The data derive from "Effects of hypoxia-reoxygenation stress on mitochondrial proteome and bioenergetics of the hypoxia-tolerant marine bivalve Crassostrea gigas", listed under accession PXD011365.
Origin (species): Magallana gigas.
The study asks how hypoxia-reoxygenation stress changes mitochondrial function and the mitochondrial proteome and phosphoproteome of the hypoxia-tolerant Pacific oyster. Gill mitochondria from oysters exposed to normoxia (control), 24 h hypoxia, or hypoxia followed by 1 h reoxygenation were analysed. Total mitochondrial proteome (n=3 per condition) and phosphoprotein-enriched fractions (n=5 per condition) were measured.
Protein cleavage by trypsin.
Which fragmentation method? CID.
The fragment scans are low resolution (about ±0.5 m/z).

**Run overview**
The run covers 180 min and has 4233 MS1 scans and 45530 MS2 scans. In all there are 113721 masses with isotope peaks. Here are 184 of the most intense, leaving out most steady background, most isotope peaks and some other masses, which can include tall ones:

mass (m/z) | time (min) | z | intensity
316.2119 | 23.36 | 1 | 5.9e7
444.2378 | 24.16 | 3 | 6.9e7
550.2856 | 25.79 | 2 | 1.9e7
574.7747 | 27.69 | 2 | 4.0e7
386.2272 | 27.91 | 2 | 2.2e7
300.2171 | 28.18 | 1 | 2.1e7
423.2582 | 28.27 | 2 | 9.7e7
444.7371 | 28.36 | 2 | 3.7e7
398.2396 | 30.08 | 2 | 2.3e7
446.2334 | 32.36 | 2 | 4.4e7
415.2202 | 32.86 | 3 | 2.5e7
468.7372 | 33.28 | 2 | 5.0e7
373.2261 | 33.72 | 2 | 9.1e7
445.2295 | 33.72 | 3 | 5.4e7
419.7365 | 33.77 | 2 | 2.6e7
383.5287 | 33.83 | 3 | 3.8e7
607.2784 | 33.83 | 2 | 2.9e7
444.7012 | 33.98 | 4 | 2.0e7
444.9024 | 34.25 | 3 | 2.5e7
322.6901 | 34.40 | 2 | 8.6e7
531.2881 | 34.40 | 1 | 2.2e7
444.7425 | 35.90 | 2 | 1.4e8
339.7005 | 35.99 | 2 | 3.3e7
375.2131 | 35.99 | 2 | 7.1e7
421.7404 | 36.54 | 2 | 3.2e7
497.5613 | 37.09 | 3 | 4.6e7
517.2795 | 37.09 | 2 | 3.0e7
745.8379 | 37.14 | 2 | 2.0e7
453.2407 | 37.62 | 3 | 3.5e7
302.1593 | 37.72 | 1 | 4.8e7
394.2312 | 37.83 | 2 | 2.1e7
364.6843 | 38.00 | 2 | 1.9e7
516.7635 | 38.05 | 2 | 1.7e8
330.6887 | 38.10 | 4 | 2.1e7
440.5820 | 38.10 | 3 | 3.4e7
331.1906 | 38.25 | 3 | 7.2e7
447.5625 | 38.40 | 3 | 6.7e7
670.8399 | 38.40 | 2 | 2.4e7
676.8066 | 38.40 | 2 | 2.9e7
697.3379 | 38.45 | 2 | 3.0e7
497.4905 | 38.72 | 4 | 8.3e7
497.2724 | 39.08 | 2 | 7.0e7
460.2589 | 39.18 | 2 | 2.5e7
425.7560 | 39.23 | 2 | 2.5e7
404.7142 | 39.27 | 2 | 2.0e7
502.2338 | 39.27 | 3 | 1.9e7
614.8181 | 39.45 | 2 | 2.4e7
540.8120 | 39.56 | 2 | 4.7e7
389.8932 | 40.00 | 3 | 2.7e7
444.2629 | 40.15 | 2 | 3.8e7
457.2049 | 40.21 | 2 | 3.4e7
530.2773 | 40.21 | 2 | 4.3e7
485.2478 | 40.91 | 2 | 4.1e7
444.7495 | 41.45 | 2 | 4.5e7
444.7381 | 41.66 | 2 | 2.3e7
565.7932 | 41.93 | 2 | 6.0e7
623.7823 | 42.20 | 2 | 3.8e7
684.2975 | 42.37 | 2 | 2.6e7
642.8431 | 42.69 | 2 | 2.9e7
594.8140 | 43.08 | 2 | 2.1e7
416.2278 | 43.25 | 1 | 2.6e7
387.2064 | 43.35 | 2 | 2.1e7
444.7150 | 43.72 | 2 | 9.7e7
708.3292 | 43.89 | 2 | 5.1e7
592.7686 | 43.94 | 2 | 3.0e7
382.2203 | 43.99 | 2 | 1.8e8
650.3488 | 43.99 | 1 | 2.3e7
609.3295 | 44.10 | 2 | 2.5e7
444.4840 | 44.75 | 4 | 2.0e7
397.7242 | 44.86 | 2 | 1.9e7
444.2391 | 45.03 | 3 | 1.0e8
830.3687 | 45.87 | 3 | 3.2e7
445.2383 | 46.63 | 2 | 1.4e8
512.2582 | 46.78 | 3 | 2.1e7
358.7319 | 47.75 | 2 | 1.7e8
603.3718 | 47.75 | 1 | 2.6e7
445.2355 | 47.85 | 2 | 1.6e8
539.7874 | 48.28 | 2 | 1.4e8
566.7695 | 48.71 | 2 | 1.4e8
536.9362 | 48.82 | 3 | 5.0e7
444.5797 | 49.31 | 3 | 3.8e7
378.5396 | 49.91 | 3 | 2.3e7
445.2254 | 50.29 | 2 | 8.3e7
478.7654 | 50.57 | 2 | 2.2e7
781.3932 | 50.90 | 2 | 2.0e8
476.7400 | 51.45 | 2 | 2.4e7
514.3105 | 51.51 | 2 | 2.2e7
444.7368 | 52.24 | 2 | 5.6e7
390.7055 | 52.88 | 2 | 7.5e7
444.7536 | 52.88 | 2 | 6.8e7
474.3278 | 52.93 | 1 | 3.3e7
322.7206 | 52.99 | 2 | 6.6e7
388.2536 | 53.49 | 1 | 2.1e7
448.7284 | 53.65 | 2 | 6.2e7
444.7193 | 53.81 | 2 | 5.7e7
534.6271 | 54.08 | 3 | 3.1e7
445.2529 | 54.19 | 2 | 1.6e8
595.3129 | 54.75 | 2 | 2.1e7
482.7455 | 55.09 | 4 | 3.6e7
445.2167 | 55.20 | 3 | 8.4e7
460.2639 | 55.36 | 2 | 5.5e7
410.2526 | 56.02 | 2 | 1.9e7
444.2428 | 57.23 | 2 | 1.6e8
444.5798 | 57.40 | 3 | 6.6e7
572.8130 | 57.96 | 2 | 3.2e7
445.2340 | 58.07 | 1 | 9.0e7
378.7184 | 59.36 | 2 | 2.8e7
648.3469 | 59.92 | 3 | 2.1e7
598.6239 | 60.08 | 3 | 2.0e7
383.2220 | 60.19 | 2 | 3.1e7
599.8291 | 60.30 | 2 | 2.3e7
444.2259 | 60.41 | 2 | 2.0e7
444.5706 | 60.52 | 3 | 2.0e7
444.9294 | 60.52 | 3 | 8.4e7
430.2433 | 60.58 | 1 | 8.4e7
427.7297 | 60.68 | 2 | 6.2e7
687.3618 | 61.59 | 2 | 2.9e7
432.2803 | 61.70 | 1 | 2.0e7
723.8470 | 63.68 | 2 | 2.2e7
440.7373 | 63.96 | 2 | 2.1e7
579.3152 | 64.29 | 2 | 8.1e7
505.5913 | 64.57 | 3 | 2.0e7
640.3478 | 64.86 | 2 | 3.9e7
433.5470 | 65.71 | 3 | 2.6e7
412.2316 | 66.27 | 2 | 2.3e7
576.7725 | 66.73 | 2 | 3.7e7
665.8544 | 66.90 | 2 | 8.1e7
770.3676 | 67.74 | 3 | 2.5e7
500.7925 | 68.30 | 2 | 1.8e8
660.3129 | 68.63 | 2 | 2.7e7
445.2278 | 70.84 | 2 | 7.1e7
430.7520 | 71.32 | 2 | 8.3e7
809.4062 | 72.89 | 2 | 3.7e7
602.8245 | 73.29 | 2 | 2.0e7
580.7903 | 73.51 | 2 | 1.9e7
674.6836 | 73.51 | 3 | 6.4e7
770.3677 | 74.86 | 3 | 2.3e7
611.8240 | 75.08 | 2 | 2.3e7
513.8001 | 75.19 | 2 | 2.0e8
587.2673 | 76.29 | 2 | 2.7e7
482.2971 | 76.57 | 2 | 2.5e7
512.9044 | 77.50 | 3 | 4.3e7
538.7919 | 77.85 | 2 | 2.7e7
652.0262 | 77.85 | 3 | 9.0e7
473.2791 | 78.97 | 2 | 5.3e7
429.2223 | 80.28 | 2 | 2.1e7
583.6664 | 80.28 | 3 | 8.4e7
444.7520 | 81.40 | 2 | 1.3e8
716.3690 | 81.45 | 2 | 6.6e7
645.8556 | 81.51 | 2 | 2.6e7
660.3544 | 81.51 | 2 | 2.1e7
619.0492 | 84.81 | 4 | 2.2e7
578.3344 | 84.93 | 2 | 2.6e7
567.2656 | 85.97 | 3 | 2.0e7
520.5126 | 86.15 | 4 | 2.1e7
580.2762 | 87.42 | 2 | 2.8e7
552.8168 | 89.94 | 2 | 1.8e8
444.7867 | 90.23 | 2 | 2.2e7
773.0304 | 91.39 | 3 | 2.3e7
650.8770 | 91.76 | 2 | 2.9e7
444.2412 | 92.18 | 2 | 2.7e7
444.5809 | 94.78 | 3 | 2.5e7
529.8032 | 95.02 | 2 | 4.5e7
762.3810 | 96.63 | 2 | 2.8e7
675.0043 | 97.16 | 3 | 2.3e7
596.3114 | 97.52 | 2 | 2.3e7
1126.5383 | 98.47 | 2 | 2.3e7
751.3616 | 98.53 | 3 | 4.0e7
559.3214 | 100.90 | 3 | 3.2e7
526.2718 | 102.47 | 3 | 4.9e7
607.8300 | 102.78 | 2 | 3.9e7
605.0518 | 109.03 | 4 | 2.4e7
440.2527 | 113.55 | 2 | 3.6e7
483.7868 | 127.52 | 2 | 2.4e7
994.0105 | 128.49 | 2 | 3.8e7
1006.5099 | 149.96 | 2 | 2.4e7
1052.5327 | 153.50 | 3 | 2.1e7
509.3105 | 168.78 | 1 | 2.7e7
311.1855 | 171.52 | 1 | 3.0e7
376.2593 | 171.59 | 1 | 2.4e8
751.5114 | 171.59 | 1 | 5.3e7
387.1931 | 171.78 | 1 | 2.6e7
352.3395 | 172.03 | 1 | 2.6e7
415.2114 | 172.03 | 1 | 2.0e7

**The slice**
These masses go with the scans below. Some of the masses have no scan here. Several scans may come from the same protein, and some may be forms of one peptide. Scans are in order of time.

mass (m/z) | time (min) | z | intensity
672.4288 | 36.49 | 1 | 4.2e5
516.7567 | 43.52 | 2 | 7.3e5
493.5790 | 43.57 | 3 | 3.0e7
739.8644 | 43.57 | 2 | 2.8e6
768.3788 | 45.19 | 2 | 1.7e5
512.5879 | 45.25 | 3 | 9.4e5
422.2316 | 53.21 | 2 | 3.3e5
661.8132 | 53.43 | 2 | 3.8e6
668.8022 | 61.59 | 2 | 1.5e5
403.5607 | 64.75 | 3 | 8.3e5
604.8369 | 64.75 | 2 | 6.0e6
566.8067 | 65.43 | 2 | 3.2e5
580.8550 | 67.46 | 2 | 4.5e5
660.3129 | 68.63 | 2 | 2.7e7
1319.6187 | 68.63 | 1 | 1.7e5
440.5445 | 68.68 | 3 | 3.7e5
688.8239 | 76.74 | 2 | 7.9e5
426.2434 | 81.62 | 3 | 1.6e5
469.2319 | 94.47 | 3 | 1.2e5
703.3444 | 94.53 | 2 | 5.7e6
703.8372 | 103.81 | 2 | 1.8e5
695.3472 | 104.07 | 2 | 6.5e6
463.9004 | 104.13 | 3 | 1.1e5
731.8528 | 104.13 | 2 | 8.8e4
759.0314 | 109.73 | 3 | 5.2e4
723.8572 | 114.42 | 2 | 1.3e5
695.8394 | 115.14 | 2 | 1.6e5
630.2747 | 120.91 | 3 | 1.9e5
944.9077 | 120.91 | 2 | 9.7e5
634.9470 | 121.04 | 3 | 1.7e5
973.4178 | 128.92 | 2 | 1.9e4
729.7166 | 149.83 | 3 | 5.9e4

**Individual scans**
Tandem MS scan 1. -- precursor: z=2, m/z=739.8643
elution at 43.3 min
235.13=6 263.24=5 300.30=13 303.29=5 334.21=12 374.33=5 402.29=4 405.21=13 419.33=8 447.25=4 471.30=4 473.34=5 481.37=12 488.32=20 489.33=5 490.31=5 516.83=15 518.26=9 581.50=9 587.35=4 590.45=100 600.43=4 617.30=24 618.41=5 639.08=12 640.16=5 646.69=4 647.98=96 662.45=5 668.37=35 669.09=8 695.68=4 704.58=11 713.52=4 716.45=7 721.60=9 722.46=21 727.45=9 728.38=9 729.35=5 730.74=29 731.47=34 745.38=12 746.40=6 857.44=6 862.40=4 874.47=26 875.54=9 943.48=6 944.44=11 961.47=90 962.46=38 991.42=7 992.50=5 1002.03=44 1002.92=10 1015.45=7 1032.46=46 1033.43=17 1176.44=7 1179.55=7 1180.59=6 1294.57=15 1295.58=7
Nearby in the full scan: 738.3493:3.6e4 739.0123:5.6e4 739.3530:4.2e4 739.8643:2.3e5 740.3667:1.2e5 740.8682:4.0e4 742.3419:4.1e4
Interpreted peaks:
m/z 303.29: y2
m/z 374.33: y3
m/z 488.32: y4
m/z 617.30: y5
m/z 745.38: y6
m/z 874.47: y7
m/z 961.47: y8
m/z 481.37: y8^2+
m/z 1032.46: y9
m/z 516.83: y9^2+
m/z 1179.55: y10
m/z 590.45: y10^2+
m/z 1294.57: y11
m/z 647.98: y11^2+
m/z 704.58: y12^2+
m/z 300.30: b3
m/z 447.25: b4
m/z 518.26: b5
m/z 862.40: b8
m/z 991.42: b9
m/z 1176.44: b11
m/z 471.30: y4-17
m/z 727.45: y6-18
m/z 857.44: y7-17
m/z 943.48: y8-18
m/z 944.44: y8-17
m/z 1015.45: y9-17
m/z 581.50: y10-18^2+
m/z 587.35: b6-18
m/z 716.45: b7-18
m/z 419.33: a4
m/z 490.31: a5
m/z 730.74: parent-18^2+
m/z 489.33: y4 M+1
m/z 618.41: y5 M+1
m/z 746.40: y6 M+1
m/z 875.54: y7 M+1
m/z 962.46: y8 M+1
m/z 992.50: b9 M+1
m/z 1033.43: y9 M+1
m/z 1180.59: y10 M+1
m/z 1295.58: y11 M+1
Possible sequences:
* AIDFASEQENAKR, probability 99%
Protein: a variant or close relative of Uncharacterized protein (CGI_10010434, K1QE43, Magallana gigas)

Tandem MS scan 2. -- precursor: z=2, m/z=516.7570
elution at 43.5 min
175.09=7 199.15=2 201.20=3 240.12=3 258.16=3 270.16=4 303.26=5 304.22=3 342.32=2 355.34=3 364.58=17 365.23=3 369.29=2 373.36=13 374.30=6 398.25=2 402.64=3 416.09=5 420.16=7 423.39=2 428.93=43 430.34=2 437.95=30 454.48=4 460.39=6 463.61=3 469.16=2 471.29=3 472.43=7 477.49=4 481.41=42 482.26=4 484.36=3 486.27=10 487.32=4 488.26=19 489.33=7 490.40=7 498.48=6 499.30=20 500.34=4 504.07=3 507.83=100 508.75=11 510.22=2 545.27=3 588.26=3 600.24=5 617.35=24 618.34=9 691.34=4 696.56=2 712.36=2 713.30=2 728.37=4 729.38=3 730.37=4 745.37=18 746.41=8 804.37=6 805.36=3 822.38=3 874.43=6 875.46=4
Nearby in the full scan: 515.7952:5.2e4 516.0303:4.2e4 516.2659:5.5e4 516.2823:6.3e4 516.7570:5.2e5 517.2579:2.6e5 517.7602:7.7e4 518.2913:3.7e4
Relative to scan 1, the neutral mass is about 446.21 Da lighter. Shared peaks include scan 1's y2, y4, y5, y6, y7 and y8^2+. Shifted by that mass: scan 1's b8 to 416.09 (b4 here), b9 to 545.27 (b5 here), b11 to 730.37 (b7 here).
Interpreted peaks:
m/z 175.09: y1
m/z 303.26: y2
m/z 488.26: y4
m/z 617.35: y5
m/z 745.37: y6
m/z 373.36: y6^2+
m/z 874.43: y7
m/z 437.95: y7^2+
m/z 481.41: y8^2+
m/z 416.09: b4
m/z 545.27: b5
m/z 730.37: b7
m/z 471.29: y4-17
m/z 600.24: y5-17
m/z 728.37: y6-17
m/z 428.93: y7-18^2+
m/z 270.16: b3-18
m/z 712.36: b7-18
m/z 713.30: b7-17
m/z 507.83: parent-18^2+
m/z 489.33: y4 M+1
m/z 618.34: y5 M+1
m/z 746.41: y6 M+1
m/z 875.46: y7 M+1
Possible sequences:
* ASEQENAKR, probability 99%
Protein: a variant or close relative of Uncharacterized protein (CGI_10010434, K1QE43, Magallana gigas)

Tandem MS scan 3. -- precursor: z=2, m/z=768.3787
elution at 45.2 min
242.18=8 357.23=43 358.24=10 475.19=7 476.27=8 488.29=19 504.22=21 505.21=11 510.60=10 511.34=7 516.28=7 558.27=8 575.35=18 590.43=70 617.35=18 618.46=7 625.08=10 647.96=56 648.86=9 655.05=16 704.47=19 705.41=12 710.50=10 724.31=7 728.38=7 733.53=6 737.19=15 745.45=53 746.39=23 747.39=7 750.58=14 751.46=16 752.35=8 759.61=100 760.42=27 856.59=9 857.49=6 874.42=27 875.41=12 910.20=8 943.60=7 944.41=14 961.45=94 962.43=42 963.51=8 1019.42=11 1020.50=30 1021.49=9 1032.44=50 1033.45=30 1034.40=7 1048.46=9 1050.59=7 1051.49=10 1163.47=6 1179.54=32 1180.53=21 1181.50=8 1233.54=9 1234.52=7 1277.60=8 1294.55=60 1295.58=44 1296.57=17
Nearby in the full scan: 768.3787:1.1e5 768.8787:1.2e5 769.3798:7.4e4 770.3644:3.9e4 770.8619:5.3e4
Against scan 1, this peptide measures about 57.03 Da heavier. Recurring here: that scan's y7, y8, y9, y10, y10^2+, y11, y11^2+ and y12^2+. Moved by the same mass: that scan's b3 to 357.23, b4 to 504.22, b5 to 575.35, b9 to 1048.46, b11 to 1233.54.
Interpreted peaks:
m/z 488.29: y4
m/z 617.35: y5
m/z 745.45: y6
m/z 874.42: y7
m/z 961.45: y8
m/z 1032.44: y9
m/z 1179.54: y10
m/z 590.43: y10^2+
m/z 1294.55: y11
m/z 647.96: y11^2+
m/z 704.47: y12^2+
m/z 242.18: b2
m/z 357.23: b3
m/z 504.22: b4
m/z 575.35: b5
m/z 1048.46: b9
m/z 1233.54: b11
m/z 728.38: y6-17
m/z 944.41: y8-17
m/z 1277.60: y11-17
m/z 558.27: b5-17
m/z 476.27: a4
m/z 759.61: parent-18^2+
m/z 358.24: b3 M+1
m/z 618.46: y5 M+1
m/z 746.39: y6 M+1
m/z 875.41: y7 M+1
m/z 962.43: y8 M+1
m/z 1033.45: y9 M+1
m/z 1180.53: y10 M+1
m/z 1234.52: b11 M+1
m/z 1295.58: y11 M+1
Possible sequences:
* (cam)-AIDFASEQENAKR, probability 85%
Protein: a variant or close relative of Uncharacterized protein (CGI_10010434, K1QE43, Magallana gigas)

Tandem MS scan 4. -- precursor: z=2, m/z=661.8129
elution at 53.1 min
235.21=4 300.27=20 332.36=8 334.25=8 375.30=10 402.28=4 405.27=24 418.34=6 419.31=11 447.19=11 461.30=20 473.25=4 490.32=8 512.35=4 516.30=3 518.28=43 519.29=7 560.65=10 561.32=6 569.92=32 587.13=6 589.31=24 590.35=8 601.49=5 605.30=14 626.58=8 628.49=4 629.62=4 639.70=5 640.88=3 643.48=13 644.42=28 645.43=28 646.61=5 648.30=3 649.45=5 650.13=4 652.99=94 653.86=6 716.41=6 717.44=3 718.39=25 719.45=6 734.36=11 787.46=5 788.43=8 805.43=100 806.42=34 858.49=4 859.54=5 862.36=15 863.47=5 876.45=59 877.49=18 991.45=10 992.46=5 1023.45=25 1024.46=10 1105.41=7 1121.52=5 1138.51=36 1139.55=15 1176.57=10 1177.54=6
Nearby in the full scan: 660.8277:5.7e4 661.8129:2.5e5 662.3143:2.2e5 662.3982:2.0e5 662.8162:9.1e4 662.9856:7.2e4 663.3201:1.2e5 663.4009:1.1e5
Relative to scan 1, this peptide measures about 156.10 Da lighter. The peaks in common include that scan's b3, b4, b5, b8, b9 and b11. Moved by the same mass: that scan's y4 to 332.36 (y3 here), y5 to 461.30 (y4 here), y6 to 589.31 (y5 here), y7 to 718.39 (y6 here), y8 to 805.43 (y7 here).
Interpreted peaks:
m/z 332.36: y3
m/z 461.30: y4
m/z 589.31: y5
m/z 718.39: y6
m/z 805.43: y7
m/z 876.45: y8
m/z 1023.45: y9
m/z 512.35: y9^2+
m/z 1138.51: y10
m/z 569.92: y10^2+
m/z 300.27: b3
m/z 447.19: b4
m/z 518.28: b5
m/z 605.30: b6
m/z 734.36: b7
m/z 862.36: b8
m/z 991.45: b9
m/z 1105.41: b10
m/z 1176.57: b11
m/z 787.46: y7-18
m/z 788.43: y7-17
m/z 858.49: y8-18
m/z 1121.52: y10-17
m/z 716.41: b7-18
m/z 419.31: a4
m/z 490.32: a5
m/z 652.99: parent-18^2+
m/z 519.29: b5 M+1
m/z 590.35: y5 M+1
m/z 717.44: b7-18 M+1
m/z 719.45: y6 M+1
m/z 806.42: y7 M+1
m/z 863.47: b8 M+1
m/z 877.49: y8 M+1
m/z 992.46: b9 M+1
m/z 1024.46: y9 M+1
m/z 1139.55: y10 M+1
m/z 1177.54: b11 M+1
Possible sequences:
* AIDFASEQENAK, probability 99%
Protein: a variant or close relative of Uncharacterized protein (CGI_10010434, K1QE43, Magallana gigas)

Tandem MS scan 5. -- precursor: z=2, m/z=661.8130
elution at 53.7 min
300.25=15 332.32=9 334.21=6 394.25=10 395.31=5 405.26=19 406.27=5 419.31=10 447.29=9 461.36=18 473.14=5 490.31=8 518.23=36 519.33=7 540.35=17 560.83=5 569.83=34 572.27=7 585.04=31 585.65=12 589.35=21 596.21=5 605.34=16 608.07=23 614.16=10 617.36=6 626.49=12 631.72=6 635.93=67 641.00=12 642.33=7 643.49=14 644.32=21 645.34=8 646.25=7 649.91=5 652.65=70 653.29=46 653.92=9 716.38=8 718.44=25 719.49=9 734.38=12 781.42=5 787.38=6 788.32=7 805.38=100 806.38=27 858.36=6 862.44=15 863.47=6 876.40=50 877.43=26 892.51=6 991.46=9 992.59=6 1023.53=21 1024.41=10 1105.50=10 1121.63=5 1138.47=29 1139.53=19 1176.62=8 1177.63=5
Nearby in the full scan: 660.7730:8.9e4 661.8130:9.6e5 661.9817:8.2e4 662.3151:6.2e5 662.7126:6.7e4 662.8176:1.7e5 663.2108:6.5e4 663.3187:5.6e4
The same precursor as scan 4. Shared peaks include scan 4's y4, y5, y6, y7, y8, y9, y10 and y10^2+.
Interpreted peaks:
m/z 332.32: y3
m/z 461.36: y4
m/z 589.35: y5
m/z 718.44: y6
m/z 805.38: y7
m/z 876.40: y8
m/z 1023.53: y9
m/z 1138.47: y10
m/z 569.83: y10^2+
m/z 626.49: y11^2+
m/z 300.25: b3
m/z 447.29: b4
m/z 518.23: b5
m/z 605.34: b6
m/z 734.38: b7
m/z 862.44: b8
m/z 991.46: b9
m/z 1105.50: b10
m/z 1176.62: b11
m/z 572.27: y5-17
m/z 787.38: y7-18
m/z 788.32: y7-17
m/z 858.36: y8-18
m/z 1121.63: y10-17
m/z 560.83: y10-18^2+
m/z 617.36: y11-18^2+
m/z 716.38: b7-18
m/z 419.31: a4
m/z 490.31: a5
m/z 652.65: parent-18^2+
m/z 519.33: b5 M+1
m/z 719.49: y6 M+1
m/z 806.38: y7 M+1
m/z 863.47: b8 M+1
m/z 877.43: y8 M+1
m/z 992.59: b9 M+1
m/z 1024.41: y9 M+1
m/z 1139.53: y10 M+1
m/z 1177.63: b11 M+1
Possible sequences:
* AIDFASEQENAK, probability 99%
Protein: a variant or close relative of Uncharacterized protein (CGI_10010434, K1QE43, Magallana gigas)

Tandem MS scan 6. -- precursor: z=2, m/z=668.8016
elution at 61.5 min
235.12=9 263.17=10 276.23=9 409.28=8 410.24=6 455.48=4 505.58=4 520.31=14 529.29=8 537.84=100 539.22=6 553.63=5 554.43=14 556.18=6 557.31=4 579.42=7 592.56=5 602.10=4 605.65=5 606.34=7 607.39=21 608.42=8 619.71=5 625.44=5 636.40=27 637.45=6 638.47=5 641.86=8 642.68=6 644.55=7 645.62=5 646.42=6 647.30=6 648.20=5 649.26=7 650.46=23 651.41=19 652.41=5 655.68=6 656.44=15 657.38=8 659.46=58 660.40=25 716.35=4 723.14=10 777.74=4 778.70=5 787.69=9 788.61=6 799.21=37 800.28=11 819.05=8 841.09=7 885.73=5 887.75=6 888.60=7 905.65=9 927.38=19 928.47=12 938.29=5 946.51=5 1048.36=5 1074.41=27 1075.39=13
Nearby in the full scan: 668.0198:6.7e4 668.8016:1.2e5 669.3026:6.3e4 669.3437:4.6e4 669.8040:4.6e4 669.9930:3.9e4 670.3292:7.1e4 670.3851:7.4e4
Interpreted peaks:
m/z 409.28: y3
m/z 556.18: y4
m/z 799.21: y6
m/z 927.38: y7
m/z 1074.41: y8
m/z 537.84: y8^2+
m/z 263.17: b2
m/z 539.22: y4-17
m/z 520.31: b4-18
m/z 649.26: b5-17
m/z 235.12: a2
m/z 659.46: parent-18^2+
m/z 800.28: y6 M+1
m/z 1075.39: y8 M+1
Possible sequences:
* YVFQQN(deam)M(ox)YAR, probability 45%
* YVFQQ(deam)NM(ox)YAR, probability 40%
* YVFQ(deam)QNM(ox)YAR, probability 15%
Localization is not certain.
Protein: Uncharacterized protein (CGI_10010434, K1QE43, Magallana gigas)

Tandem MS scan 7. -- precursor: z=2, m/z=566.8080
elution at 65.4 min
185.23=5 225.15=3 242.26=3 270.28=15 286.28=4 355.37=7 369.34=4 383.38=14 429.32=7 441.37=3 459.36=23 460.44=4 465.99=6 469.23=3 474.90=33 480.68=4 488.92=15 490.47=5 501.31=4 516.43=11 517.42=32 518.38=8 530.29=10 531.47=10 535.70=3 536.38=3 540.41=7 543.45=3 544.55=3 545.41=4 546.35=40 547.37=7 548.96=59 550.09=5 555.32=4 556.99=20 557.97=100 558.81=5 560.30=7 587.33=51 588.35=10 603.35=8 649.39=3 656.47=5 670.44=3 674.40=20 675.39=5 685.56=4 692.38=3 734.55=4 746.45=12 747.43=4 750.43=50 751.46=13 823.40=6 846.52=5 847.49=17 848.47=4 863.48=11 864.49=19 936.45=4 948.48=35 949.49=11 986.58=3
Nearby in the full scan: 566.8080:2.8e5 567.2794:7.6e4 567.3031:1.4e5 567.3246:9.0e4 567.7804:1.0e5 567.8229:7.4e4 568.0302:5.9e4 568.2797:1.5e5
Interpreted peaks: -
Possible sequences: no reliable match

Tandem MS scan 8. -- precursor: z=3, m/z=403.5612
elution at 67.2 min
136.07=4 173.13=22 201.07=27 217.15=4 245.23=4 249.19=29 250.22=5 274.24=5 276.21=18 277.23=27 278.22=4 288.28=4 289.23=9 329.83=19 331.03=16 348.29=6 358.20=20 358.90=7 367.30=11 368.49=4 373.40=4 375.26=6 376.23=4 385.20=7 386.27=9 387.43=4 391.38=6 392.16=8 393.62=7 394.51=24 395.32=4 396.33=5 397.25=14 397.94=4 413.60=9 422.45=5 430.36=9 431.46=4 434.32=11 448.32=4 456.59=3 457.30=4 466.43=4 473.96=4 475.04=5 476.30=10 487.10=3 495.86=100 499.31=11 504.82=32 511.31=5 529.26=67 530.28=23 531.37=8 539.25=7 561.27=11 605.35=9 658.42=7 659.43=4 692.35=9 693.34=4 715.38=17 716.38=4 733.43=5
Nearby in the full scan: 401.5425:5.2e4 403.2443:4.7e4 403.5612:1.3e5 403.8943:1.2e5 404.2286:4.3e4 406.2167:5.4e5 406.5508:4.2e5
Interpreted peaks:
m/z 539.25: y5
m/z 733.43: y7
m/z 367.30: y7^2+
m/z 504.82: y9^2+
m/z 561.27: y10^2+
m/z 201.07: b2
m/z 348.29: b3
m/z 476.30: b4
m/z 495.86: y9-18^2+
m/z 173.13: a2
Possible sequences:
* SLFQPPPTPPK, probability 85%
Protein: Uncharacterized protein (CGI_10010434, K1QE43, Magallana gigas)

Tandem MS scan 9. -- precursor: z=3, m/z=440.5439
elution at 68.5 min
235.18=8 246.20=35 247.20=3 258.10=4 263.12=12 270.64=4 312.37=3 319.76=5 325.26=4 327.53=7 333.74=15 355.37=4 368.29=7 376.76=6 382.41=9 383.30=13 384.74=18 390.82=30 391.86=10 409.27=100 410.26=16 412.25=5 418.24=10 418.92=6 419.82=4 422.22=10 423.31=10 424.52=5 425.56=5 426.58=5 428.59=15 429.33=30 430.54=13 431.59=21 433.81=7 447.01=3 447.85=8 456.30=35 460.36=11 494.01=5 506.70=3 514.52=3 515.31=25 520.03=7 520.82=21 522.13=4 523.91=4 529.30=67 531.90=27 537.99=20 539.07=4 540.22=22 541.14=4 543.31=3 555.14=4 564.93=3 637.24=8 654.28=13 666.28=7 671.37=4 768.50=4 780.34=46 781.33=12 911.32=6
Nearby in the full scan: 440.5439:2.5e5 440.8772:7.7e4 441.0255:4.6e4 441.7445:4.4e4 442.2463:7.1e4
Interpreted peaks:
m/z 246.20: y2
m/z 409.27: y3
m/z 540.22: y4
m/z 270.64: y4^2+
m/z 654.28: y5
m/z 529.30: y8^2+
m/z 263.12: b2
m/z 666.28: b5
m/z 333.74: b5^2+
m/z 780.34: b6
m/z 390.82: b6^2+
m/z 911.32: b7
m/z 456.30: b7^2+
m/z 537.99: b8^2+
m/z 637.24: y5-17
m/z 235.18: a2
m/z 541.14: y4 M+1
m/z 781.33: b6 M+1
Possible sequences:
* YVFQQNMYAR, probability 99%
Protein: Uncharacterized protein (CGI_10010434, K1QE43, Magallana gigas)

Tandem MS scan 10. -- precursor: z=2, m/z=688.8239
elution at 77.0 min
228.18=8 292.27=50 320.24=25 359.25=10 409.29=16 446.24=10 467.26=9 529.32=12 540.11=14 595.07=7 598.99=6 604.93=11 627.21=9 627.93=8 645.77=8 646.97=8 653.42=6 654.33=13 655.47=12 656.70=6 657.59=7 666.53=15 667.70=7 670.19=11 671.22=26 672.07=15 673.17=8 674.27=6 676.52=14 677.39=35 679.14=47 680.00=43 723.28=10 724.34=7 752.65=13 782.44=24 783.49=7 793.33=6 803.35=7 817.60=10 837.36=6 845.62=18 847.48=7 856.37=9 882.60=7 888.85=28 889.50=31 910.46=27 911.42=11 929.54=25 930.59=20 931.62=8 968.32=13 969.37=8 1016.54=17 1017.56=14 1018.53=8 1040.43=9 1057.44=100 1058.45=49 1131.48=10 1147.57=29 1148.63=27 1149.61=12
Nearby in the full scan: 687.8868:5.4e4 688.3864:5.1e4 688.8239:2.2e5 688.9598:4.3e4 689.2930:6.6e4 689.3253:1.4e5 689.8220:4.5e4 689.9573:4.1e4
Compared with scan 9, this peptide measures about 57.02 Da heavier. Recurring here: that scan's y3, y5 and y8^2+. Shifted by that mass: that scan's b2 to 320.24, b5 to 723.28, b6 to 837.36, b7 to 968.32.
Interpreted peaks:
m/z 409.29: y3
m/z 654.33: y5
m/z 782.44: y6
m/z 910.46: y7
m/z 1057.44: y8
m/z 529.32: y8^2+
m/z 320.24: b2
m/z 467.26: b3
m/z 723.28: b5
m/z 837.36: b6
m/z 968.32: b7
m/z 1131.48: b8
m/z 228.18: y2-18
m/z 292.27: a2
m/z 783.49: y6 M+1
m/z 911.42: y7 M+1
m/z 969.37: b7 M+1
m/z 1058.45: y8 M+1
Possible sequences:
* (cam)-YVFQQNMYAR, probability 70%
Protein: Uncharacterized protein (CGI_10010434, K1QE43, Magallana gigas), if the peptide is right

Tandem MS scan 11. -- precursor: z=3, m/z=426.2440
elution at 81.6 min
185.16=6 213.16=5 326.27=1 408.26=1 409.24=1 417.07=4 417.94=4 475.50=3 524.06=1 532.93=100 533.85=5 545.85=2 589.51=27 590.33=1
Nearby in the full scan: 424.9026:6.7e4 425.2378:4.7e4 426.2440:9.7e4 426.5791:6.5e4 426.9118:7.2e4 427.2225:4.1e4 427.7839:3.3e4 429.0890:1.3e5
Interpreted peaks:
m/z 417.94: y7^2+
m/z 475.50: y8^2+
m/z 532.93: y9^2+
m/z 589.51: y10^2+
m/z 213.16: b2
m/z 185.16: a2
Possible sequences:
* VLDDFALKVEK, probability 99%
Protein: Letm1 RBD domain-containing protein (A0A8W8KXU2, Magallana gigas)

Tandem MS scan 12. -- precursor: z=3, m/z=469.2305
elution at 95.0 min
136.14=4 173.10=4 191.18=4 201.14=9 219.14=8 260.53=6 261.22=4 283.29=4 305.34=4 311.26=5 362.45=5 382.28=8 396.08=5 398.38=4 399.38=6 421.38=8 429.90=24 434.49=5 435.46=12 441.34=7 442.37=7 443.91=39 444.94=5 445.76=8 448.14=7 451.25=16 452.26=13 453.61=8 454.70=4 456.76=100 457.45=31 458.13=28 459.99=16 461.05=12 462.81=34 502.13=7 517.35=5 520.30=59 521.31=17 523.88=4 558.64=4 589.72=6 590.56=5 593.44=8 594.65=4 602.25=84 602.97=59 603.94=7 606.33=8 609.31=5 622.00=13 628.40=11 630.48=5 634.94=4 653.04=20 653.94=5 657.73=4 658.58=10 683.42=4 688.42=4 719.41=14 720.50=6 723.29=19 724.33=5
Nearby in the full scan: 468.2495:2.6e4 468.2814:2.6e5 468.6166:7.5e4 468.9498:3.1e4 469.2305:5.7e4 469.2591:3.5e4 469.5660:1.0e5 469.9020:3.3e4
Interpreted peaks:
m/z 520.30: y4
m/z 683.42: y5
m/z 399.38: y6^2+
m/z 382.28: b3
m/z 609.31: b5
m/z 723.29: b6
m/z 443.91: b7^2+
m/z 136.14: immonium Y
m/z 521.31: y4 M+1
m/z 724.33: b6 M+1
Possible sequences:
* M(ox)FSLNNYPYIK, probability 85%
Protein: Uncharacterized protein (CGI_10010434, K1QE43, Magallana gigas)

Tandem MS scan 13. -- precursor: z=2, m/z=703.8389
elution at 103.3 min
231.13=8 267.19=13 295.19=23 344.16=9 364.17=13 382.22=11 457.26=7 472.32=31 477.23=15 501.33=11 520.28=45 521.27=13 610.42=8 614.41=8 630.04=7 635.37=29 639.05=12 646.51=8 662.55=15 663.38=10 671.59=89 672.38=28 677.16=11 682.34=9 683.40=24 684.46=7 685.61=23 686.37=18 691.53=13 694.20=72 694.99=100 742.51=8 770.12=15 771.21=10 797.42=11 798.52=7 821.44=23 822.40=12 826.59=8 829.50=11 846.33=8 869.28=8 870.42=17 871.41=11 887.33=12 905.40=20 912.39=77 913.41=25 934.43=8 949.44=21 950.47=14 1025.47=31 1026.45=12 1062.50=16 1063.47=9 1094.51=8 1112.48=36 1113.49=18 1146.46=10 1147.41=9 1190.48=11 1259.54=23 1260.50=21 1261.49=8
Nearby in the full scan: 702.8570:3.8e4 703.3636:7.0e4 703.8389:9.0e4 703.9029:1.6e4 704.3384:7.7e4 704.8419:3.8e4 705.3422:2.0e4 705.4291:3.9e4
Compared with scan 12, this peptide measures about 0.99 Da heavier. Shared peaks include scan 12's b3, y4 and y5.
Interpreted peaks:
m/z 520.28: y4
m/z 683.40: y5
m/z 797.42: y6
m/z 912.39: y7
m/z 1025.47: y8
m/z 1112.48: y9
m/z 1259.54: y10
m/z 295.19: b2
m/z 382.22: b3
m/z 887.33: b7
m/z 1094.51: y9-18
m/z 364.17: b3-18
m/z 477.23: b4-18
m/z 869.28: b7-18
m/z 267.19: a2
m/z 694.99: parent-18^2+
m/z 521.27: y4 M+1
m/z 684.46: y5 M+1
m/z 798.52: y6 M+1
m/z 913.41: y7 M+1
m/z 1026.45: y8 M+1
m/z 1113.49: y9 M+1
Possible sequences:
* M(ox)FSLN(deam)NYPYIK, probability 85%
* M(ox)FSLNN(deam)YPYIK, probability 15%
Localization is not certain.
Protein: Uncharacterized protein (CGI_10010434, K1QE43, Magallana gigas)

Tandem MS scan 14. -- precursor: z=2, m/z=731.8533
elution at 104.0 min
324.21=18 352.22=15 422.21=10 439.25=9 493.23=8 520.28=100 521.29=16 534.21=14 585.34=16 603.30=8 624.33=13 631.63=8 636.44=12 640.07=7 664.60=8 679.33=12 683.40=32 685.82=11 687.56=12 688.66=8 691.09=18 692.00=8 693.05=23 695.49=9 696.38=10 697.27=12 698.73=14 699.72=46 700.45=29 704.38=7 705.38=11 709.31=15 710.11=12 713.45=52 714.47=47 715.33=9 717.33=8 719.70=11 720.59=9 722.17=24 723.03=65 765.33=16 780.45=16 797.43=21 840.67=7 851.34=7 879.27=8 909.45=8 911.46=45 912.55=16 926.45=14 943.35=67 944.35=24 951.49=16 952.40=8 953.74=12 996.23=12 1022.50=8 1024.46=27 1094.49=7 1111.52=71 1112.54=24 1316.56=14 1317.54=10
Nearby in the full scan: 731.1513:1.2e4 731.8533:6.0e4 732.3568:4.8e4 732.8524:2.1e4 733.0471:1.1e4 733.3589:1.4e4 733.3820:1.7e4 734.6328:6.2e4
Relative to scan 12, this peptide measures about 57.02 Da heavier. Shared peaks include scan 12's y4 and y5. Shifted by that mass: that scan's b3 to 439.25.
Interpreted peaks:
m/z 520.28: y4
m/z 683.40: y5
m/z 797.43: y6
m/z 911.46: y7
m/z 1024.46: y8
m/z 1111.52: y9
m/z 352.22: b2
m/z 439.25: b3
m/z 943.35: b7
m/z 1316.56: b10
m/z 1094.49: y9-17
m/z 534.21: b4-18
m/z 926.45: b7-17
m/z 1022.50: b8-18
m/z 324.21: a2
m/z 780.45: b6 or y6-17
m/z 723.03: parent-18^2+
m/z 521.29: y4 M+1
m/z 912.55: y7 M+1
m/z 944.35: b7 M+1
m/z 1112.54: y9 M+1
m/z 1317.54: b10 M+1
Possible sequences:
* (cam)-M(ox)FSLNNYPYIK, probability 70%
Protein: Uncharacterized protein (CGI_10010434, K1QE43, Magallana gigas), if the peptide is right

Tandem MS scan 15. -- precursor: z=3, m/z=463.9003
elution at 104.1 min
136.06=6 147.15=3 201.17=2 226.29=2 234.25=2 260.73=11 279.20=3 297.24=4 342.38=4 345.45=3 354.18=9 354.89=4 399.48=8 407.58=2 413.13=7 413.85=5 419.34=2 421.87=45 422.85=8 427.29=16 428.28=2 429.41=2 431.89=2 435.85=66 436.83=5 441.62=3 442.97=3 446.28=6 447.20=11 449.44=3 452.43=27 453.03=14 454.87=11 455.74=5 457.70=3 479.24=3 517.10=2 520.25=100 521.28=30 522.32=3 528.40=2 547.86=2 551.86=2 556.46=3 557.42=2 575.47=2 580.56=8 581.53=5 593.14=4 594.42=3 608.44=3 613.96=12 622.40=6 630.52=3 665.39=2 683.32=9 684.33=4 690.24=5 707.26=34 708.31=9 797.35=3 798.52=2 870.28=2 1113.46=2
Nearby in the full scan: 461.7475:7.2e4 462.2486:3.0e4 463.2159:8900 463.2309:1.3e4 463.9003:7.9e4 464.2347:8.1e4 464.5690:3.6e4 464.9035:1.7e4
Relative to scan 12, this peptide measures about 15.99 Da lighter. Recurring here: scan 12's y4 and y5. Moved by the same mass, divided by the ion's charge: that scan's b5 to 593.14, b6 to 707.26, b7^2+ to 435.85.
Interpreted peaks:
m/z 147.15: y1
m/z 520.25: y4
m/z 260.73: y4^2+
m/z 683.32: y5
m/z 342.38: y5^2+
m/z 797.35: y6
m/z 279.20: b2
m/z 479.24: b4
m/z 593.14: b5
m/z 297.24: b5^2+
m/z 707.26: b6
m/z 354.18: b6^2+
m/z 870.28: b7
m/z 435.85: b7^2+
m/z 622.40: b10^2+
m/z 447.20: y7-18^2+
m/z 136.06: immonium Y
m/z 521.28: y4 M+1
m/z 684.33: y5 M+1
m/z 708.31: b6 M+1
Possible sequences:
* MFSLNNYPYIK, probability 99%
Protein: Uncharacterized protein (CGI_10010434, K1QE43, Magallana gigas)

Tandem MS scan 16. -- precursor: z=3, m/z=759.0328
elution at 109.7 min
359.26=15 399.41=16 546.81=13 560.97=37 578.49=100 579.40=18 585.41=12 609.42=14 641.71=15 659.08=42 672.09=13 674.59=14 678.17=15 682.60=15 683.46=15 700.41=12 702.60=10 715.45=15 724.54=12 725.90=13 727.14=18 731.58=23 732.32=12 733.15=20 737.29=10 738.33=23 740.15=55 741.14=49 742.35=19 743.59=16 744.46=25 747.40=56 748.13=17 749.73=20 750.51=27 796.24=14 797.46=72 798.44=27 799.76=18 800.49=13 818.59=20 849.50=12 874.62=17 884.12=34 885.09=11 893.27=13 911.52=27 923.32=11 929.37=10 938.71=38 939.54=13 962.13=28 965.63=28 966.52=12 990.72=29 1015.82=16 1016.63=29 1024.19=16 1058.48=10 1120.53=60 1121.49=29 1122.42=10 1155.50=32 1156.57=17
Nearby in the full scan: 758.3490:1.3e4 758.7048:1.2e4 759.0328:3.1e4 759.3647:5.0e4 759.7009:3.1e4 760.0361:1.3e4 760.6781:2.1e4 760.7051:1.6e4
Interpreted peaks:
m/z 585.41: y5
m/z 700.41: y6
m/z 797.46: y7
m/z 911.52: y8
m/z 1058.48: y9
m/z 1155.50: y10
m/z 578.49: y10^2+
m/z 818.59: y14^2+
m/z 884.12: y15^2+
m/z 965.63: y16^2+
m/z 796.24: b6
m/z 893.27: b7
m/z 1120.53: b9
m/z 560.97: b9^2+
m/z 609.42: b10^2+
m/z 740.15: b12^2+
m/z 798.44: y7 M+1
m/z 1121.49: b9 M+1
m/z 1156.57: y10 M+1
Possible sequences:
* DETYMRPNIPFNPDAEIPR, probability 99%
Protein: Complex III assembly factor LYRM7 (A0A8W8LBQ1, Magallana gigas)

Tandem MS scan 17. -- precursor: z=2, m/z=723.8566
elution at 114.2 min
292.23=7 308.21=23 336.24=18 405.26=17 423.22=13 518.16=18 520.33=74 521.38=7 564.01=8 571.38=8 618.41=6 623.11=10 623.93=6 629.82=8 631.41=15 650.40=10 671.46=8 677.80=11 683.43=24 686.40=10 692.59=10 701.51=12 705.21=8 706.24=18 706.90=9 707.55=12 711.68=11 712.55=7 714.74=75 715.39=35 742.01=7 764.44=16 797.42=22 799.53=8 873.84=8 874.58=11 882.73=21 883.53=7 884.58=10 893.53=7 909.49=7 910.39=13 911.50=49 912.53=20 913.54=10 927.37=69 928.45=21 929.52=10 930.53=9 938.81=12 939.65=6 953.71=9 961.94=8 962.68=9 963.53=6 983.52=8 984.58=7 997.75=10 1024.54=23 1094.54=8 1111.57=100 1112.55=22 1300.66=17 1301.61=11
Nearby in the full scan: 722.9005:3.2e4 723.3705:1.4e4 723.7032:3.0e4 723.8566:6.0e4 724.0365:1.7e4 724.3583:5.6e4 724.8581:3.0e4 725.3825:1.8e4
Relative to scan 15, the neutral mass is about 57.02 Da heavier. The peaks in common include that scan's y4, y5 and y6. Shifted by that mass: scan 15's b2 to 336.24, b5 to 650.40, b6 to 764.44, b7 to 927.37.
Interpreted peaks:
m/z 520.33: y4
m/z 683.43: y5
m/z 797.42: y6
m/z 911.50: y7
m/z 1111.57: y9
m/z 629.82: y10^2+
m/z 336.24: b2
m/z 650.40: b5
m/z 764.44: b6
m/z 927.37: b7
m/z 1300.66: b10
m/z 893.53: y7-18
m/z 909.49: b7-18
m/z 910.39: b7-17
m/z 308.21: a2
m/z 405.26: y3-18 or b3-18
m/z 423.22: b3 or y3
m/z 1024.54: y8 or b8
m/z 714.74: parent-18^2+
m/z 521.38: y4 M+1
m/z 912.53: y7 M+1
m/z 928.45: b7 M+1
m/z 1112.55: y9 M+1
m/z 1301.61: b10 M+1
Possible sequences:
* (cam)-MFSLNNYPYIK, probability 90%
Protein: Uncharacterized protein (CGI_10010434, K1QE43, Magallana gigas)

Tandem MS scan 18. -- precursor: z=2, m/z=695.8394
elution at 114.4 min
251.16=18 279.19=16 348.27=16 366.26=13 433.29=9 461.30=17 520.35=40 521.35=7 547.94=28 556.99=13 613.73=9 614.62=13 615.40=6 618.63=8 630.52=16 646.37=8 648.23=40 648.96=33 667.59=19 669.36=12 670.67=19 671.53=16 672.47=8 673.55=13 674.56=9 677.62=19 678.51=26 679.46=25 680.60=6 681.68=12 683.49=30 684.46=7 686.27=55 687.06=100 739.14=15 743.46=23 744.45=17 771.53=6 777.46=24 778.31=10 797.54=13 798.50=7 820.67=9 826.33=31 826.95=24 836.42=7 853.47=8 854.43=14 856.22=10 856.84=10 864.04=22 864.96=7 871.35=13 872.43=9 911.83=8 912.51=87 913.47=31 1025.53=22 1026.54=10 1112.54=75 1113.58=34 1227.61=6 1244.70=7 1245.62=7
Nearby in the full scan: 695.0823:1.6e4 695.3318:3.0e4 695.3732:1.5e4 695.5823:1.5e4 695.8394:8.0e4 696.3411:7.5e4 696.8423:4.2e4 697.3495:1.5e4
Relative to scan 15, the neutral mass is about 0.99 Da heavier. The peaks in common include that scan's b2, y4, y5 and y6.
Interpreted peaks:
m/z 520.35: y4
m/z 683.49: y5
m/z 797.54: y6
m/z 912.51: y7
m/z 1025.53: y8
m/z 1112.54: y9
m/z 556.99: y9^2+
m/z 630.52: y10^2+
m/z 279.19: b2
m/z 366.26: b3
m/z 871.35: b7
m/z 1244.70: b10
m/z 348.27: b3-18
m/z 461.30: b4-18
m/z 853.47: b7-18
m/z 854.43: b7-17
m/z 1227.61: b10-17
m/z 251.16: a2
m/z 687.06: parent-18^2+
m/z 521.35: y4 M+1
m/z 684.46: y5 M+1
m/z 798.50: y6 M+1
m/z 872.43: b7 M+1
m/z 913.47: y7 M+1
m/z 1026.54: y8 M+1
m/z 1113.58: y9 M+1
Possible sequences:
* MFSLN(deam)NYPYIK, probability 60%
* MFSLNN(deam)YPYIK, probability 40%
Localization is not certain.
Protein: Uncharacterized protein (CGI_10010434, K1QE43, Magallana gigas)

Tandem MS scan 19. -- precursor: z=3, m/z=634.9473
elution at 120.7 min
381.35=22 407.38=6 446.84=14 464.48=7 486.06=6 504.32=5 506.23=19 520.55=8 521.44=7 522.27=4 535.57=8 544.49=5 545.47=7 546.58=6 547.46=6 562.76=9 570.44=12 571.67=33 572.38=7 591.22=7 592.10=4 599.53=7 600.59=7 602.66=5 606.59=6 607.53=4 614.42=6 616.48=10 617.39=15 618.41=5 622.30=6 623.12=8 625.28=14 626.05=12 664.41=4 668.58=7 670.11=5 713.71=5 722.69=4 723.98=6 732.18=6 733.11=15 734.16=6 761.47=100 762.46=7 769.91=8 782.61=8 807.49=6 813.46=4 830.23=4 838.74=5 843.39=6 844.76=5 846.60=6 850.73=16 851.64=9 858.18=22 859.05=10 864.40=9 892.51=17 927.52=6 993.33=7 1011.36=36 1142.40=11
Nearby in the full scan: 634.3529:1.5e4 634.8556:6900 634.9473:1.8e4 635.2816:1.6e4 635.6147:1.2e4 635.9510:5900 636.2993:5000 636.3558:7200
Interpreted peaks:
m/z 664.41: y6
m/z 761.47: y7
m/z 381.35: y7^2+
m/z 892.51: y8
m/z 446.84: y8^2+
m/z 520.55: y9^2+
m/z 504.32: b4
m/z 591.22: b5
m/z 807.49: b7
m/z 864.40: b8
m/z 1011.36: b9
m/z 506.23: b9^2+
m/z 1142.40: b10
m/z 571.67: b10^2+
m/z 769.91: b14^2+
m/z 843.39: b15^2+
m/z 562.76: b10-18^2+
m/z 762.46: y7 M+1
Possible sequences:
* C(pam)AEESTDGFMPDLAFAK, probability 70%
Protein: Uncharacterized protein (CGI_10010434, K1QE43, Magallana gigas), if the peptide is right

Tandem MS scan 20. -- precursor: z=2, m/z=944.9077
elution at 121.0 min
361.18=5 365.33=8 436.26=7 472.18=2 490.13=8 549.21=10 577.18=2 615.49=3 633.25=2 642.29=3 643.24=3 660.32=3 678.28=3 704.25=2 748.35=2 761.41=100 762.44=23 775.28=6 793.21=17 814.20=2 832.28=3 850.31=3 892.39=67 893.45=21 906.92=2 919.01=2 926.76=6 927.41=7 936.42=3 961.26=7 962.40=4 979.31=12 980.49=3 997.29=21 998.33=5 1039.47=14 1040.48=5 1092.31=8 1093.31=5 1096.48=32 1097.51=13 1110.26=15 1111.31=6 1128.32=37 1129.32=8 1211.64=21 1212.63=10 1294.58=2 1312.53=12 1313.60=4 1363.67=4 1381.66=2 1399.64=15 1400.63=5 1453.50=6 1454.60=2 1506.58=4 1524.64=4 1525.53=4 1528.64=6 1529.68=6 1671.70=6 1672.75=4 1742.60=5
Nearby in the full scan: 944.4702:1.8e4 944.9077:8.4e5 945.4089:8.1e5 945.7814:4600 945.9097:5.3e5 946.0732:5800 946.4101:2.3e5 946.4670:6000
Interpreted peaks:
m/z 365.33: y3
m/z 436.26: y4
m/z 761.41: y7
m/z 892.39: y8
m/z 1039.47: y9
m/z 1096.48: y10
m/z 1211.64: y11
m/z 1312.53: y12
m/z 1399.64: y13
m/z 1528.64: y14
m/z 361.18: b3
m/z 490.13: b4
m/z 577.18: b5
m/z 678.28: b6
m/z 793.21: b7
m/z 850.31: b8
m/z 997.29: b9
m/z 1128.32: b10
m/z 1453.50: b13
m/z 1524.64: b14
m/z 1671.70: b15
m/z 1742.60: b16
m/z 1294.58: y12-18
m/z 1381.66: y13-18
m/z 472.18: b4-18
m/z 660.32: b6-18
m/z 775.28: b7-18
m/z 832.28: b8-18
m/z 979.31: b9-18
m/z 1110.26: b10-18
m/z 1506.58: b14-18
m/z 549.21: y5 or a5
m/z 762.44: y7 M+1
m/z 893.45: y8 M+1
m/z 980.49: b9-18 M+1
m/z 998.33: b9 M+1
m/z 1040.48: y9 M+1
m/z 1097.51: y10 M+1
m/z 1111.31: b10-18 M+1
m/z 1129.32: b10 M+1
m/z 1212.63: y11 M+1
m/z 1313.60: y12 M+1
m/z 1400.63: y13 M+1
m/z 1454.60: b13 M+1
m/z 1525.53: b14 M+1
m/z 1529.68: y14 M+1
m/z 1672.75: b15 M+1
Possible sequences:
* C(cam)AEESTDGFMPDLAFAK, probability 99%
Protein: Uncharacterized protein (CGI_10010434, K1QE43, Magallana gigas)

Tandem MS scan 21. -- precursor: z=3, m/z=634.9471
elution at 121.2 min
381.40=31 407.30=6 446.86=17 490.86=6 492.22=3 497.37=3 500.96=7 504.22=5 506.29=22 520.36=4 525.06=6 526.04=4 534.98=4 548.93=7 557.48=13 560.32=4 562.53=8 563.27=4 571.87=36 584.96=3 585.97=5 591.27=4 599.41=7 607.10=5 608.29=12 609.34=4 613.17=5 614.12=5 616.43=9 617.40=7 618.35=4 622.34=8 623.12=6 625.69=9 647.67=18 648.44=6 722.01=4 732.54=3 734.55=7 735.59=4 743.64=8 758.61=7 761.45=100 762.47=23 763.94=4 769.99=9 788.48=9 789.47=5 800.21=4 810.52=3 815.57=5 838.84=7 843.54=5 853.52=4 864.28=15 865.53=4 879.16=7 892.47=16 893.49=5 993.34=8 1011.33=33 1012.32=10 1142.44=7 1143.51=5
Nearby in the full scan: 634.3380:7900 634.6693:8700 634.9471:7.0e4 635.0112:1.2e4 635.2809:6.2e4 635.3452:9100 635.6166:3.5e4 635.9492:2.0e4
Interpreted peaks:
m/z 761.45: y7
m/z 381.40: y7^2+
m/z 892.47: y8
m/z 446.86: y8^2+
m/z 520.36: y9^2+
m/z 548.93: y10^2+
m/z 504.22: b4
m/z 591.27: b5
m/z 864.28: b8
m/z 1011.33: b9
m/z 506.29: b9^2+
m/z 1142.44: b10
m/z 571.87: b10^2+
m/z 769.99: b14^2+
m/z 993.34: b9-18
m/z 762.47: y7 M+1
m/z 893.49: y8 M+1
m/z 1012.32: b9 M+1
m/z 1143.51: b10 M+1
Possible sequences:
* C(cam)AE(me)ESTDGFMPDLAFAK, probability 15%
* C(cam)AEE(me)STDGFMPDLAFAK, probability 15%
* C(cam)AEESTD(me)GFMPDLAFAK, probability 5%
Localization is not certain.
Protein: Uncharacterized protein (CGI_10010434, K1QE43, Magallana gigas), if the peptide is right

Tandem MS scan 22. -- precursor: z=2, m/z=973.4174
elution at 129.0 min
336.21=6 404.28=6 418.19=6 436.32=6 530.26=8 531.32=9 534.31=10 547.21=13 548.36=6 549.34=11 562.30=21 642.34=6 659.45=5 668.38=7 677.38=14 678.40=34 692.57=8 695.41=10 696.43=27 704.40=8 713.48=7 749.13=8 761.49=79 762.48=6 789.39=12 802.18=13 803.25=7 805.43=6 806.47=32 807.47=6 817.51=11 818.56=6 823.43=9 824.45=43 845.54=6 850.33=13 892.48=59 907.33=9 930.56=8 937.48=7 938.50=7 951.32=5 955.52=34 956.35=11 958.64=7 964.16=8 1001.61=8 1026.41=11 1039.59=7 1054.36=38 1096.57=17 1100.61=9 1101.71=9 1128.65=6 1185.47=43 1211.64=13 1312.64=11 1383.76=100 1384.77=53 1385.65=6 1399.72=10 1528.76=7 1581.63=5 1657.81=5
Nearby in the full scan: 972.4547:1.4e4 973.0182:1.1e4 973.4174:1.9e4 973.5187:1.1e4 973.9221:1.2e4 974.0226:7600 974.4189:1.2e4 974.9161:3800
Relative to scan 20, this peptide measures about 57.02 Da heavier. Shared peaks include scan 20's y7, y8, y9, y10, y11, y12, y13 and y14. Shifted by that mass: scan 20's b3 to 418.19, b4 to 547.21, b7 to 850.33, b8 to 907.33, b9 to 1054.36.
Interpreted peaks:
m/z 436.32: y4
m/z 549.34: y5
m/z 761.49: y7
m/z 892.48: y8
m/z 1039.59: y9
m/z 1096.57: y10
m/z 1211.64: y11
m/z 1312.64: y12
m/z 1399.72: y13
m/z 1528.76: y14
m/z 1657.81: y15
m/z 418.19: b3
m/z 547.21: b4
m/z 850.33: b7
m/z 907.33: b8
m/z 1054.36: b9
m/z 1185.47: b10
m/z 1581.63: b14
m/z 531.32: y5-18
m/z 530.26: b4-17
m/z 1026.41: a9
m/z 762.48: y7 M+1
Possible sequences:
* (cam)-C(cam)AEESTDGFMPDLAFAK, probability 75%
Protein: Uncharacterized protein (CGI_10010434, K1QE43, Magallana gigas), if the peptide is right

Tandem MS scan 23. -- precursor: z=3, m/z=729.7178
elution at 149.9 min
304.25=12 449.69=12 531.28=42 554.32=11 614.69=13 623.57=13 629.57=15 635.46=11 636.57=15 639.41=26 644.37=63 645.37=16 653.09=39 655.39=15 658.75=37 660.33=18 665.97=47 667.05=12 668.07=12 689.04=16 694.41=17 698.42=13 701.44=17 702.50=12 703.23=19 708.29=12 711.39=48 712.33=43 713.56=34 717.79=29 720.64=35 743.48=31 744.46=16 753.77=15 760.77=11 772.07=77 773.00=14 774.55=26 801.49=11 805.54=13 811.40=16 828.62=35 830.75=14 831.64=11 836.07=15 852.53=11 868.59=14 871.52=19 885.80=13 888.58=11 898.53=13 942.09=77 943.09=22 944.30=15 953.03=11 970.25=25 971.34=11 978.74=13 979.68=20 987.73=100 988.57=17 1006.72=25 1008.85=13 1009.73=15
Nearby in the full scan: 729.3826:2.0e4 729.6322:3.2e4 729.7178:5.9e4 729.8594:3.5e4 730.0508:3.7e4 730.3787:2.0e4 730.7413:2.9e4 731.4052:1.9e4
Interpreted peaks:
m/z 304.25: y2
m/z 531.28: y4
m/z 644.37: y5
m/z 743.48: y6
m/z 871.52: y7
m/z 623.57: y10^2+
m/z 689.04: y11^2+
m/z 774.55: y13^2+
m/z 888.58: y15^2+
m/z 987.73: y17^2+
m/z 639.41: b6
m/z 658.75: b12^2+
m/z 772.07: b14^2+
m/z 828.62: b15^2+
m/z 942.09: b17^2+
m/z 1006.72: b18^2+
m/z 645.37: y5 M+1
m/z 744.46: y6 M+1
Possible sequences:
* VLPTDIGNMTC(cam)LQVLNLER selected as M+1, probability 98%
Protein: E3 ubiquitin-protein ligase LRSAM1 (A0A8W8LG22, Magallana gigas)

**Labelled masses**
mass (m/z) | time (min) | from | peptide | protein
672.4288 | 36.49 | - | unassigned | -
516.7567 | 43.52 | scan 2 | ASEQENAKR | a variant or close relative of Uncharacterized protein (K1QE43)
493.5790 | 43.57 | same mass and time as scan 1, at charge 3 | AIDFASEQENAKR | a variant or close relative of Uncharacterized protein (K1QE43)
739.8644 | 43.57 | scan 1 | AIDFASEQENAKR | a variant or close relative of Uncharacterized protein (K1QE43)
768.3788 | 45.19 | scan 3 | (cam)-AIDFASEQENAKR | a variant or close relative of Uncharacterized protein (K1QE43)
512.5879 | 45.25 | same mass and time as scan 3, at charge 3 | (cam)-AIDFASEQENAKR | a variant or close relative of Uncharacterized protein (K1QE43)
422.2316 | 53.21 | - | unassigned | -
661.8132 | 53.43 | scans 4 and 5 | AIDFASEQENAK | a variant or close relative of Uncharacterized protein (K1QE43)
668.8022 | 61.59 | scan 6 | YVFQQN(deam)M(ox)YAR (site uncertain) | Uncharacterized protein (K1QE43)
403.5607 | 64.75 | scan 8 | SLFQPPPTPPK | Uncharacterized protein (K1QE43)
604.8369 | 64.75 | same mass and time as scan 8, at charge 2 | SLFQPPPTPPK | Uncharacterized protein (K1QE43)
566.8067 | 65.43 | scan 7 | unassigned | -
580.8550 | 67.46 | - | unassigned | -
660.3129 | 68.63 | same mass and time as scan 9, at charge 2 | YVFQQNMYAR | Uncharacterized protein (K1QE43)
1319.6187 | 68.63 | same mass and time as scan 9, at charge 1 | YVFQQNMYAR | Uncharacterized protein (K1QE43)
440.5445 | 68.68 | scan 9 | YVFQQNMYAR | Uncharacterized protein (K1QE43)
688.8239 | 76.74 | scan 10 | (cam)-YVFQQNMYAR (uncertain) | Uncharacterized protein (K1QE43), if the peptide is right
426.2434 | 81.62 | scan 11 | VLDDFALKVEK | Letm1 RBD domain-containing protein (A0A8W8KXU2)
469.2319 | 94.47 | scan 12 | M(ox)FSLNNYPYIK | Uncharacterized protein (K1QE43)
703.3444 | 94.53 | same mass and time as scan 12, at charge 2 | M(ox)FSLNNYPYIK | Uncharacterized protein (K1QE43)
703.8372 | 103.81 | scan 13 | M(ox)FSLN(deam)NYPYIK (site uncertain) | Uncharacterized protein (K1QE43)
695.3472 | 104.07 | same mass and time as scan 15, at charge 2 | MFSLNNYPYIK | Uncharacterized protein (K1QE43)
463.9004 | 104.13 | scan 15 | MFSLNNYPYIK | Uncharacterized protein (K1QE43)
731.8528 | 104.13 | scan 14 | (cam)-M(ox)FSLNNYPYIK (uncertain) | Uncharacterized protein (K1QE43), if the peptide is right
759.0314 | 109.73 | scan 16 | DETYMRPNIPFNPDAEIPR | Complex III assembly factor LYRM7 (A0A8W8LBQ1)
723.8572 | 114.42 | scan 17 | (cam)-MFSLNNYPYIK | Uncharacterized protein (K1QE43)
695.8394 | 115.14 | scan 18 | MFSLN(deam)NYPYIK (site uncertain) | Uncharacterized protein (K1QE43)
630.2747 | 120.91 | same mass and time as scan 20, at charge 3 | C(cam)AEESTDGFMPDLAFAK | Uncharacterized protein (K1QE43)
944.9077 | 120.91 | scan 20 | C(cam)AEESTDGFMPDLAFAK | Uncharacterized protein (K1QE43)
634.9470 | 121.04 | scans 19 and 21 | C(pam)AEESTDGFMPDLAFAK (uncertain) | Uncharacterized protein (K1QE43), if the peptide is right
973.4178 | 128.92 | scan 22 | (cam)-C(cam)AEESTDGFMPDLAFAK (uncertain) | Uncharacterized protein (K1QE43), if the peptide is right
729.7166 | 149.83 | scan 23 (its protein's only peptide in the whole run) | VLPTDIGNMTC(cam)LQVLNLER selected as M+1 | E3 ubiquitin-protein ligase LRSAM1 (A0A8W8LG22) (rests on one peptide)

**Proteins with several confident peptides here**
- Scans 1, 2, 3, 4, 5, 6, 8, 9, 12, 13, 15, 17, 18 and 20: 7 peptides of Uncharacterized protein (CGI_10010434, K1QE43, Magallana gigas) or of its close relatives. Scans 10, 14, 19, 21 and 22 may belong here too.